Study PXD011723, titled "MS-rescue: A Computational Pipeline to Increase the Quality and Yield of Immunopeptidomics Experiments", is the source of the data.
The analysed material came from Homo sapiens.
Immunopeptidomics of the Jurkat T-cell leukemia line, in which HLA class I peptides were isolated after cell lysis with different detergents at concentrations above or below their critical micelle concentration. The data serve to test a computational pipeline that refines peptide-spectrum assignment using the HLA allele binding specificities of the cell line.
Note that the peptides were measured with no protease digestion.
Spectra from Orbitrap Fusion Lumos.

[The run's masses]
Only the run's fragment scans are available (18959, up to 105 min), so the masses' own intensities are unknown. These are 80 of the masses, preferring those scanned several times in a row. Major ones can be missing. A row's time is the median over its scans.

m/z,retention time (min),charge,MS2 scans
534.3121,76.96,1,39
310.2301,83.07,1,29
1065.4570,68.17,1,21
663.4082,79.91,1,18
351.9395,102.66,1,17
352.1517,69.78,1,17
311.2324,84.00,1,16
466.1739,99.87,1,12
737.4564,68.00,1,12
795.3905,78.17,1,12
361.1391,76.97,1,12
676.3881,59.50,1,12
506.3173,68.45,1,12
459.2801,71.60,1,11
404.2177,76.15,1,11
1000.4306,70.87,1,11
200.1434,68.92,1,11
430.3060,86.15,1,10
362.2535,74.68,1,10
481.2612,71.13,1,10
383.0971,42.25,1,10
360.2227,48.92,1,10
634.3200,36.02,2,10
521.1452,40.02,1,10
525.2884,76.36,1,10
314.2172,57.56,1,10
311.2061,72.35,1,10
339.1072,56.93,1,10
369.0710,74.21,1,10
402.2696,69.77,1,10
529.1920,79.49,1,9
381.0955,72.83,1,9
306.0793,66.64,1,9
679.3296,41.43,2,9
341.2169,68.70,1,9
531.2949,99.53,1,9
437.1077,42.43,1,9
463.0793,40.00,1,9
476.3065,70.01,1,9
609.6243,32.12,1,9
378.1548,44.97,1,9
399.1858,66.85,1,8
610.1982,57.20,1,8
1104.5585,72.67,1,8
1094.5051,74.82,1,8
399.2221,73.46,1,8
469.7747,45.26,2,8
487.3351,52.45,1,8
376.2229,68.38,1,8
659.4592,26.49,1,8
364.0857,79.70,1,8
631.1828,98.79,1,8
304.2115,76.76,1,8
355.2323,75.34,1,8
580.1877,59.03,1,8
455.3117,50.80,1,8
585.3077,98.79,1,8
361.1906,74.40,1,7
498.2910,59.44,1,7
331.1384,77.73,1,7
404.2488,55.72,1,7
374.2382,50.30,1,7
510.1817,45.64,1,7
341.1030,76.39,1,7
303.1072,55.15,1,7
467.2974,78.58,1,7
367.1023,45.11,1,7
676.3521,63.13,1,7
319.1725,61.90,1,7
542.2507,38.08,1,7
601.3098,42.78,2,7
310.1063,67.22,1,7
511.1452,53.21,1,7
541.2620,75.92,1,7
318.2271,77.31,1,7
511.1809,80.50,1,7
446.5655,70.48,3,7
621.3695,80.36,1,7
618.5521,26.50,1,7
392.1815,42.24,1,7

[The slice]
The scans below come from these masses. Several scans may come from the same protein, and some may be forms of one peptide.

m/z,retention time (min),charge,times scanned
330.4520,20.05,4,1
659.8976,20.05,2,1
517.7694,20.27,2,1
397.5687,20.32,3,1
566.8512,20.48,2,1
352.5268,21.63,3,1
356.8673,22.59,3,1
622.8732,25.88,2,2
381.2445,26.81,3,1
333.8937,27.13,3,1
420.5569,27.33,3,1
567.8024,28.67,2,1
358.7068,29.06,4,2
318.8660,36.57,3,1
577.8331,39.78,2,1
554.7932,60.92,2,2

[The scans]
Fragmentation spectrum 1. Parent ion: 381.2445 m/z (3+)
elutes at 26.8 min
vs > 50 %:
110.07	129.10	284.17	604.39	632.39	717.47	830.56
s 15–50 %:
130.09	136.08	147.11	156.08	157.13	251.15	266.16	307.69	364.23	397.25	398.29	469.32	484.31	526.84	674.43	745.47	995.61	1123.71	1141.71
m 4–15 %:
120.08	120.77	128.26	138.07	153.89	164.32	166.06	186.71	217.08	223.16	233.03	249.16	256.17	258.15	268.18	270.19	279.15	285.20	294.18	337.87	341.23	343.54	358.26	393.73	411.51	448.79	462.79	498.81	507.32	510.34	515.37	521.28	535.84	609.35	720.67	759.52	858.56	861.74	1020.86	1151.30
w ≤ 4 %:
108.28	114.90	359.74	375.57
Explained peaks: 147.11 [y1] | 284.17 [y2] | 397.25 [y3] | 510.34 [y4] | 535.84 [y8^2] | 341.23 [b3] | 469.32 [b4] | 632.39 [b5] | 745.47 [b6] | 858.56 [b7] | 995.61 [b8] | 129.10 [y1-H2O] | 130.09 [y1-NH3] | 266.16 [y2-H2O] | 307.69 [b5-H2O^2] | 364.23 [b6-H2O^2] | 157.13 [a2] | 604.39 [a5] | 717.47 [a6] | 830.56 [a7] | 398.29 [int. IRK] | 110.07 [H immonium] | 136.08 [Y immonium]
Top hit: AIRKYIIHK (99%)

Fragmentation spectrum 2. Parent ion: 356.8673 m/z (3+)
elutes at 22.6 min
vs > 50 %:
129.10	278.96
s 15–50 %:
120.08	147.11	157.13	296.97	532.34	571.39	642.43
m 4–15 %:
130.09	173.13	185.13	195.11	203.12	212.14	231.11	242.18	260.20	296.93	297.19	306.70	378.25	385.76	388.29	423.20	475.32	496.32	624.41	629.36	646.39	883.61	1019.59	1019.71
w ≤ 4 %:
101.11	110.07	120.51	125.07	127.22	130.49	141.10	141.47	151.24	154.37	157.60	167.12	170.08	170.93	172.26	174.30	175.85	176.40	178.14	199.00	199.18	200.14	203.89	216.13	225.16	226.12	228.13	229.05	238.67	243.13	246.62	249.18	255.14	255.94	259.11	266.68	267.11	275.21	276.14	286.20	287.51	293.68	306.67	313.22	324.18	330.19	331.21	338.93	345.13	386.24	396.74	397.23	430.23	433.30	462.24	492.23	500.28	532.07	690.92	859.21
Explained peaks: 147.11 [y1] | 260.20 [y2] | 388.29 [y3] | 475.32 [y4] | 532.34 [y5] | 266.68 [y5^2] | 646.39 [y6] | 216.13 [y6^3] | 397.23 [y7^2] | 276.14 [b2] | 423.20 [b3] | 129.10 [y1-H2O] | 130.09 [y1-NH3] | 242.18 [y2-H2O] | 629.36 [y6-NH3] | 462.24 [y8-NH3^2] | 212.14 [b2-CH4SO] | 259.11 [b2-NH3] | 101.11 [a1] | 386.24 [int. GSKL] | 120.08 [F immonium]
Top hit: KM[Oxidation]FNGSKLK (99%)

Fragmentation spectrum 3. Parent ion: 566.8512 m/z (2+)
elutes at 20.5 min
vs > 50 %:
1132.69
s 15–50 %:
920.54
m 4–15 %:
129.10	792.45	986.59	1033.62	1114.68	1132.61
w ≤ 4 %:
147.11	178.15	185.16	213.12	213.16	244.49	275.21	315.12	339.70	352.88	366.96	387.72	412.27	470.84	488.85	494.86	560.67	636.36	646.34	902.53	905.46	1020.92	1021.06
Explained peaks: 147.11 [y1] | 275.21 [y2] | 412.27 [y3] | 636.36 [y5] | 792.45 [y7] | 920.54 [y8] | 1033.62 [y9] | 213.16 [b2] | 986.59 [b9] | 129.10 [y1-H2O] | 387.72 [y7-H2O^2] | 902.53 [y8-H2O] | 185.16 [a2] | 1132.69 [precursor]
Top hit: VLKGVHSHKK (99%)

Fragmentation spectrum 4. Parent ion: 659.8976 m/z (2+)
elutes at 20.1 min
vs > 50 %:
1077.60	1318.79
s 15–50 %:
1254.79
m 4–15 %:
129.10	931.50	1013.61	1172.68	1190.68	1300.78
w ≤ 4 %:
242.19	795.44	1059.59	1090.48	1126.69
Explained peaks: 795.44 [y7] | 1077.60 [y10] | 1190.68 [y11] | 242.19 [b2] | 1172.68 [b11] | 129.10 [y1-H2O] | 1013.61 [y10-CH4SO] | 1059.59 [y10-H2O] | 1126.69 [y11-CH4SO] | 1318.79 [precursor]
Top hit: KLPGKGKSTM[Oxidation]KK (90%)

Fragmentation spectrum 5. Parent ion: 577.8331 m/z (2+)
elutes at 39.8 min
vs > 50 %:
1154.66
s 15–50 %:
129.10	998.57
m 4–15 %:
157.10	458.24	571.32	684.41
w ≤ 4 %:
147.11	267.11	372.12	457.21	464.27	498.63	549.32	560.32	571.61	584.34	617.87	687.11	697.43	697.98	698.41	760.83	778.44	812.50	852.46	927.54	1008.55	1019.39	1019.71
Explained peaks: 584.34 [y5] | 697.43 [y6] | 927.54 [y8] | 464.27 [y8^2] | 998.57 [y9] | 549.32 [y10^2] | 157.10 [b2] | 458.24 [b5] | 571.32 [b6] | 684.41 [b7] | 129.10 [a2] | 1154.66 [precursor]
Top hit: GVAMVLLHTTI (99%)

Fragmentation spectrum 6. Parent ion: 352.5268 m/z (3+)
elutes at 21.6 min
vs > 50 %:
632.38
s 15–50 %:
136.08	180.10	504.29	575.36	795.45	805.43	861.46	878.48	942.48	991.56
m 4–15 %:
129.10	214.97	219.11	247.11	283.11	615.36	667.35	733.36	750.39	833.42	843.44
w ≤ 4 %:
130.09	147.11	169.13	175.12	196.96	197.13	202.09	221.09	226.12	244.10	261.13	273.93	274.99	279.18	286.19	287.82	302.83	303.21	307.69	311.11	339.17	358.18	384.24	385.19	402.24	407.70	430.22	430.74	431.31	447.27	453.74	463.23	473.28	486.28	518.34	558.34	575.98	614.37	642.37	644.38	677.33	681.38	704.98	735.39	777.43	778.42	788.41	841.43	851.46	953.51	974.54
Explained peaks: 147.11 [y1] | 303.21 [y2] | 431.31 [y3] | 518.34 [y4] | 575.36 [y5] | 632.38 [y6] | 795.45 [y7] | 942.48 [y8] | 261.13 [b2] | 129.10 [y1-H2O] | 130.09 [y1-NH3] | 286.19 [y2-NH3] | 558.34 [y5-NH3] | 279.18 [y5-H2O^2] | 614.37 [y6-H2O] | 615.36 [y6-NH3] | 307.69 [y6-H2O^2] | 777.43 [y7-H2O] | 778.42 [y7-NH3] | 878.48 [y8-CH4SO] | 463.23 [y8-NH3^2] | 197.13 [b2-CH4SO] | 221.09 [int. YG] | 283.11 [int. M[Oxidation]Y-CO] | 311.11 [int. M[Oxidation]Y] | 136.08 [Y immonium]
Top hit: LM[Oxidation]YGGSKRK (99%)

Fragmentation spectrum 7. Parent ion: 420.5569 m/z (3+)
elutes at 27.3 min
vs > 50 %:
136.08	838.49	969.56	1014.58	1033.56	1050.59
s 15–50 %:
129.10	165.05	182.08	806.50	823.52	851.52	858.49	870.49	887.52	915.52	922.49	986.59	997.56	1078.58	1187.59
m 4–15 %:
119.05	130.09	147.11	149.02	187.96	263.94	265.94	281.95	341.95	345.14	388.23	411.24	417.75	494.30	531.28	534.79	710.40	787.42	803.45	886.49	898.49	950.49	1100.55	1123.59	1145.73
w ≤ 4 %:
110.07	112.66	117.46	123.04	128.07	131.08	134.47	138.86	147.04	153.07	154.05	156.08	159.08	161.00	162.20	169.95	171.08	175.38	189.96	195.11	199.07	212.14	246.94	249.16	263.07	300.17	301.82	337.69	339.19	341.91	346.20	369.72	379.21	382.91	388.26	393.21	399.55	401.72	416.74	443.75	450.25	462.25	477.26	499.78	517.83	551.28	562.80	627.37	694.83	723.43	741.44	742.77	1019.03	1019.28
Explained peaks: 182.08 [y1] | 345.14 [y2] | 337.69 [b5^2] | 401.72 [b6^2] | 915.52 [b7] | 1078.58 [b8] | 212.14 [b2-CH4SO] | 393.21 [b6-NH3^2] | 851.52 [b7-CH4SO] | 898.49 [b7-NH3] | 1014.58 [b8-CH4SO] | 531.28 [b8-NH3^2] | 887.52 [a7] | 1050.59 [a8] | 136.08 [Y immonium]
Top hit: KM[Oxidation]NKRQLYY (99%)

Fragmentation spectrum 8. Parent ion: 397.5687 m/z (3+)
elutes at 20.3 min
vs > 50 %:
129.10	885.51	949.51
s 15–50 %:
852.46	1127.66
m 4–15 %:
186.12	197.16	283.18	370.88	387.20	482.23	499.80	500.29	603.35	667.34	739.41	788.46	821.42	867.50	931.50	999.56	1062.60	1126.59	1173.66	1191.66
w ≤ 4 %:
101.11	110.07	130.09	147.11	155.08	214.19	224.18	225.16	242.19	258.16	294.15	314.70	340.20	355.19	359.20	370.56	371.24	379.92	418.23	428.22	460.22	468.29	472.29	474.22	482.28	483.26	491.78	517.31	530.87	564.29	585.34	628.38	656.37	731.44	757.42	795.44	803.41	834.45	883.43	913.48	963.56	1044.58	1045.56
Against scan 4, this peptide measures about 128.10 Da lighter. The peaks in common include scan 4's b2. Moved by the same mass: scan 4's b11 to 1044.58 (b10 here), y7 to 667.34 (y6 here), y10 to 949.51 (y9 here), y11 to 1062.60 (y10 here).
Explained peaks: 147.11 [y1] | 294.15 [y2] | 482.23 [y4] | 667.34 [y6] | 795.44 [y7] | 852.46 [y8] | 949.51 [y9] | 1062.60 [y10] | 242.19 [b2] | 1044.58 [b10] | 129.10 [y1-H2O] | 130.09 [y1-NH3] | 418.23 [y4-CH4SO] | 603.35 [y6-CH4SO] | 731.44 [y7-CH4SO] | 788.46 [y8-CH4SO] | 834.45 [y8-H2O] | 885.51 [y9-CH4SO] | 931.50 [y9-H2O] | 224.18 [b2-H2O] | 225.16 [b2-NH3] | 101.11 [a1] | 214.19 [a2] | 283.18 [int. PGK] | 340.20 [int. PGKG] | 371.24 [int. GKGK] | 468.29 [int. PGKGK]
Top hit: KLPGKGKSTM[Oxidation]K (99%)

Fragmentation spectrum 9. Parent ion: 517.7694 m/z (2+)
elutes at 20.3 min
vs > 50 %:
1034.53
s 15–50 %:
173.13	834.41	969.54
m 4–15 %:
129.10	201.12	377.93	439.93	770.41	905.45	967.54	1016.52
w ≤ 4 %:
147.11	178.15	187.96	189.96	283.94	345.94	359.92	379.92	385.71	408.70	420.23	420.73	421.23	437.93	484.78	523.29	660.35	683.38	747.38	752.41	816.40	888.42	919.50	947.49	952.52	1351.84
Explained peaks: 147.11 [y1] | 523.29 [y4] | 660.35 [y5] | 747.38 [y6] | 834.41 [y7] | 947.49 [y8] | 201.12 [b2] | 888.42 [b8] | 129.10 [y1-H2O] | 683.38 [y6-CH4SO] | 770.41 [y7-CH4SO] | 816.40 [y7-H2O] | 408.70 [y7-H2O^2] | 173.13 [a2] | 1034.53 [precursor]
Top hit: SISSHTM[Oxidation]KK (99%)

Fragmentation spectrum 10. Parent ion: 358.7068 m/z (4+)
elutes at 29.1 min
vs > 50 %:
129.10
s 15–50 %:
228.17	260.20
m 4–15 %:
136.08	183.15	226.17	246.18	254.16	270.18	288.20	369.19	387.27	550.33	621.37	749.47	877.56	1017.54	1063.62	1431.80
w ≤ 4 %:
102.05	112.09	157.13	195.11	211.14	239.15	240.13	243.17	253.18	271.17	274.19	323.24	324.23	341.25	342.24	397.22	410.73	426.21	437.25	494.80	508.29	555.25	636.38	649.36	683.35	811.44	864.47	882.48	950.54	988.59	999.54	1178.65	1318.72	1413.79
Explained peaks: 288.20 [y2] | 387.27 [y3] | 550.33 [y4] | 621.37 [y5] | 749.47 [y6] | 877.56 [y7] | 1063.62 [y9] | 1178.65 [y10] | 254.16 [b2] | 369.19 [b3] | 426.21 [b4] | 555.25 [b5] | 683.35 [b6] | 811.44 [b7] | 882.48 [b8] | 271.17 [y2-NH3] | 988.59 [y8-H2O] | 494.80 [y8-H2O^2] | 397.22 [b7-H2O^2] | 864.47 [b8-H2O] | 226.17 [a2] | 1431.80 [precursor] | 102.05 [E immonium] | 112.09 [R-NH3 immonium] | 136.08 [Y immonium]
Top hit: RPDGEKKAYVRL (99%)

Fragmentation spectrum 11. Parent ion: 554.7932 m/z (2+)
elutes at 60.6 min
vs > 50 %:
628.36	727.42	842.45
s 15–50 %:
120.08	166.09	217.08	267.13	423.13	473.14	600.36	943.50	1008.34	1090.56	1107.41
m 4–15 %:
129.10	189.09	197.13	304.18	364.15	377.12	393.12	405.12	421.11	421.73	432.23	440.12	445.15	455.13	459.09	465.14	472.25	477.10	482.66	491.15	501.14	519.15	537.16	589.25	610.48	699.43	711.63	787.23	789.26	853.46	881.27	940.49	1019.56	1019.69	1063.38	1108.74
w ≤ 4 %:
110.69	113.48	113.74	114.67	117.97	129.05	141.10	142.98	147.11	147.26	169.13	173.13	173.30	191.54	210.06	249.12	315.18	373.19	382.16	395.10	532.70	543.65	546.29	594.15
Explained peaks: 166.09 [y1] | 267.13 [y2] | 382.16 [y3] | 304.18 [b2] | 432.23 [b3] | 628.36 [b5] | 727.42 [b6] | 842.45 [b7] | 421.73 [b7^2] | 943.50 [b8] | 472.25 [b8^2] | 249.12 [y2-H2O] | 364.15 [y3-H2O] | 600.36 [a5] | 699.43 [a6] | 169.13 [int. PV-CO] | 189.09 [int. DT-CO] | 197.13 [int. PV] | 217.08 [int. DT] | 120.08 [F immonium]
Top hit: FRQPVVDTF (99%)

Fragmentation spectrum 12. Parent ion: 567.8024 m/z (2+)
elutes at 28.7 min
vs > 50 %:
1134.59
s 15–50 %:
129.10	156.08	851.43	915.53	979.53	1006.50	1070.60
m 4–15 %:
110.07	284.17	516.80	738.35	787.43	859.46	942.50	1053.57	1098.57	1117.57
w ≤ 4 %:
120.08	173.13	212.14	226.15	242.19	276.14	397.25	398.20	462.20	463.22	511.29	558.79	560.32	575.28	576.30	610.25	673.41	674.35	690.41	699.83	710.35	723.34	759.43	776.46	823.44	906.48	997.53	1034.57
Explained peaks: 156.08 [y1] | 284.17 [y2] | 397.25 [y3] | 560.32 [y4] | 673.41 [y5] | 859.46 [y7] | 1006.50 [y8] | 276.14 [b2] | 462.20 [b4] | 575.28 [b5] | 738.35 [b6] | 851.43 [b7] | 979.53 [b8] | 942.50 [y8-CH4SO] | 212.14 [b2-CH4SO] | 398.20 [b4-CH4SO] | 511.29 [b5-CH4SO] | 674.35 [b6-CH4SO] | 787.43 [b7-CH4SO] | 915.53 [b8-CH4SO] | 710.35 [a6] | 823.44 [a7] | 558.79 [precursor-H2O^2] | 1134.59 [precursor] | 463.22 [int. ADIY] | 110.07 [H immonium]
Top hit: KM[Oxidation]ADIYLKH (99%)

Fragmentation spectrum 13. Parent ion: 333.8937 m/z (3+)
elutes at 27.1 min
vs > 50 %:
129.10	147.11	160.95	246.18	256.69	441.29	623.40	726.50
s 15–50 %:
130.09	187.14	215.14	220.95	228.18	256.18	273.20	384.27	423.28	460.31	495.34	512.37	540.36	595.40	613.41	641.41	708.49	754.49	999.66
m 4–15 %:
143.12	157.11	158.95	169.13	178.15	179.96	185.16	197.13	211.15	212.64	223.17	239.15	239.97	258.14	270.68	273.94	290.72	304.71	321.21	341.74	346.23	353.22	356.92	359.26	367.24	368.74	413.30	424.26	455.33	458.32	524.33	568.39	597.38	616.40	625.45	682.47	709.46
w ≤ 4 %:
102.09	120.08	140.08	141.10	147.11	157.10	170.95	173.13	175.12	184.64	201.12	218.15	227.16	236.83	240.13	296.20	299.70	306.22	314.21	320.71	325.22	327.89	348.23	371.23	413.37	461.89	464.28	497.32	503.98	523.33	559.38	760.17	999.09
Explained peaks: 147.11 [y1] | 246.18 [y2] | 359.26 [y3] | 460.31 [y4] | 559.38 [y5] | 616.40 [y6] | 256.18 [b2] | 384.27 [b3] | 441.29 [b4] | 540.36 [b5] | 270.68 [b5^2] | 641.41 [b6] | 321.21 [b6^2] | 754.49 [b7] | 129.10 [y1-H2O] | 130.09 [y1-NH3] | 299.70 [y6-H2O^2] | 239.15 [b2-NH3] | 120.08 [b2-NH3^2] | 367.24 [b3-NH3] | 423.28 [b4-H2O] | 424.26 [b4-NH3] | 212.64 [b4-NH3^2] | 523.33 [b5-NH3] | 623.40 [b6-H2O] | 368.74 [b7-H2O^2] | 228.18 [a2] | 413.30 [a4] | 512.37 [a5] | 613.41 [a6] | 726.50 [a7] | 327.89 [precursor-H2O^3] | 999.66 [precursor] | 157.10 [int. GV] | 173.13 [int. VT-CO] | 187.14 [int. TI-CO] | 197.13 [int. TI-H2O] | 201.12 [int. VT] | 215.14 [int. TI] | 240.13 [int. GVT-H2O] | 258.14 [int. GVT] | 296.20 [int. VTI-H2O] | 314.21 [int. VTI] | 371.23 [int. GVTI]
Top hit: RVKGVTIVK (99%)

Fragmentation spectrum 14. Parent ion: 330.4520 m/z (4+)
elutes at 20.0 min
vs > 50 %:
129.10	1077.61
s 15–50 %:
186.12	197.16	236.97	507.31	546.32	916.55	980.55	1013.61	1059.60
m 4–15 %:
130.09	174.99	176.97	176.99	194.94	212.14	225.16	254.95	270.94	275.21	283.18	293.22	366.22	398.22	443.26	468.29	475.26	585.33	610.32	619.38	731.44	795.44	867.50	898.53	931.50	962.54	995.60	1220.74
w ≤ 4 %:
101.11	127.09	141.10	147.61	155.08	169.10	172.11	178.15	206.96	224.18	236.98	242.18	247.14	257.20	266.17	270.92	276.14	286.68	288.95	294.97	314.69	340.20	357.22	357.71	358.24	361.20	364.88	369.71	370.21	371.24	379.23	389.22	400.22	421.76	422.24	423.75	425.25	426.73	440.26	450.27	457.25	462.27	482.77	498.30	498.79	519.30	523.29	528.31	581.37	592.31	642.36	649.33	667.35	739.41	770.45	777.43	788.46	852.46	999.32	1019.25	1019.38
Same neutral mass as scan 4, at another charge and at about the same time. Shared peaks include scan 4's b2, y7 and y10.
Explained peaks: 275.21 [y2] | 422.24 [y3] | 523.29 [y4] | 610.32 [y5] | 369.71 [y6^2] | 795.44 [y7] | 398.22 [y7^2] | 462.27 [y8^2] | 980.55 [y9] | 1077.61 [y10] | 242.18 [b2] | 581.37 [b6] | 266.17 [b8^3] | 129.10 [y1-H2O] | 130.09 [y1-NH3] | 257.20 [y2-H2O] | 358.24 [y3-CH4SO] | 546.32 [y5-CH4SO] | 592.31 [y5-H2O] | 361.20 [y6-NH3^2] | 731.44 [y7-CH4SO] | 777.43 [y7-H2O] | 366.22 [y7-CH4SO^2] | 389.22 [y7-H2O^2] | 916.55 [y9-CH4SO] | 962.54 [y9-H2O] | 1013.61 [y10-CH4SO] | 1059.60 [y10-H2O] | 224.18 [b2-H2O] | 225.16 [b2-NH3] | 379.23 [b4-NH3] | 101.11 [a1] | 283.18 [int. PGK] | 340.20 [int. PGKG] | 371.24 [int. GKGK] | 468.29 [int. PGKGK]
Top hit: KLPGKGKSTM[Oxidation]KK (99%)

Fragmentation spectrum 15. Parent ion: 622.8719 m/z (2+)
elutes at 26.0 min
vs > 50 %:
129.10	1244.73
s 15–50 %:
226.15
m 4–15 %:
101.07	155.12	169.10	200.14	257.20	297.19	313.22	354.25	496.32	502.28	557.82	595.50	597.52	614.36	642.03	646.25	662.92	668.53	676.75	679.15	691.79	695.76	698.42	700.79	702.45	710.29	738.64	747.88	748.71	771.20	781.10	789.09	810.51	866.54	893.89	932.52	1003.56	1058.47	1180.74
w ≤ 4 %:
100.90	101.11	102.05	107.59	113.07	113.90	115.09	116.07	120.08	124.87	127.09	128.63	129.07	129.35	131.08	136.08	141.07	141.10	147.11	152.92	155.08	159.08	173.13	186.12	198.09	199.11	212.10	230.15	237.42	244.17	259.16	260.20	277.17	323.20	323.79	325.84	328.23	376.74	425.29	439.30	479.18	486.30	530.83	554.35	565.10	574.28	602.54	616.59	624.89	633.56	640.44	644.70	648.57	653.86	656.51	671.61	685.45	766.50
Explained peaks: none
Top hit: none found

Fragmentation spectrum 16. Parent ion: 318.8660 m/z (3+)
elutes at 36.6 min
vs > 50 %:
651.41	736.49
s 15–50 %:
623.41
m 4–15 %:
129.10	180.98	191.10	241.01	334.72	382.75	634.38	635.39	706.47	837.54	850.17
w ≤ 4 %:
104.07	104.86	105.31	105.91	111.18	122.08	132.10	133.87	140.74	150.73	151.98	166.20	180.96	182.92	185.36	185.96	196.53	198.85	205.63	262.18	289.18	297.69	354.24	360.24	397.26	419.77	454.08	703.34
Explained peaks: 191.10 [y2] | 205.63 [b3^2] | 262.18 [b4^2] | 297.69 [b5^2] | 651.41 [b6] | 382.75 [b7^2] | 289.18 [b5-NH3^2] | 634.38 [b6-NH3] | 623.41 [a6]
Top hit: RPRIAGITA (99%)

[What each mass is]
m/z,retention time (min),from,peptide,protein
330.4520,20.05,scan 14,KLPGKGKSTM[Oxidation]KK,HP1BP3
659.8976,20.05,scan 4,KLPGKGKSTM[Oxidation]KK,HP1BP3
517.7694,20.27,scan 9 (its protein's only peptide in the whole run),SISSHTM[Oxidation]KK,MAPDA (rests on one peptide)
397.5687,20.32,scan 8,KLPGKGKSTM[Oxidation]K,HP1BP3
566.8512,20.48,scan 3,VLKGVHSHKK,RPL23A
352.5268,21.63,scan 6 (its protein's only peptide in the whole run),LM[Oxidation]YGGSKRK,SLA (rests on one peptide)
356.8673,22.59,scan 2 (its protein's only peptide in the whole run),KM[Oxidation]FNGSKLK,RMND5A (rests on one peptide)
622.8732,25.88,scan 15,unknown,-
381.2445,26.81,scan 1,AIRKYIIHK,HP1BP3
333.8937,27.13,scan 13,RVKGVTIVK,YEATS4
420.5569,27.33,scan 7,KM[Oxidation]NKRQLYY,SEC11C
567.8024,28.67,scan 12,KM[Oxidation]ADIYLKH,TTC21B
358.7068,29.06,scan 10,RPDGEKKAYVRL,RPL23A
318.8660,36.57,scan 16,RPRIAGITA,COG2
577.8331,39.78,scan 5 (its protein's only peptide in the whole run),GVAMVLLHTTI,HHAT (rests on one peptide)
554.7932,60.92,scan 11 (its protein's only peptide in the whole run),FRQPVVDTF,CARM1 (rests on one peptide)

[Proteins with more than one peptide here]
- Scans 1, 4, 8 and 14: 3 peptides of Heterochromatin protein 1-binding protein 3 (HP1BP3, Q5SSJ5). These scans cover residues 182-190 and 536-547 of its 553 residues.
- Scans 3 and 10: 2 peptides of Large ribosomal subunit protein uL23 (RPL23A, P62750). These scans cover residues 28-37 and 129-140 of its 156 residues.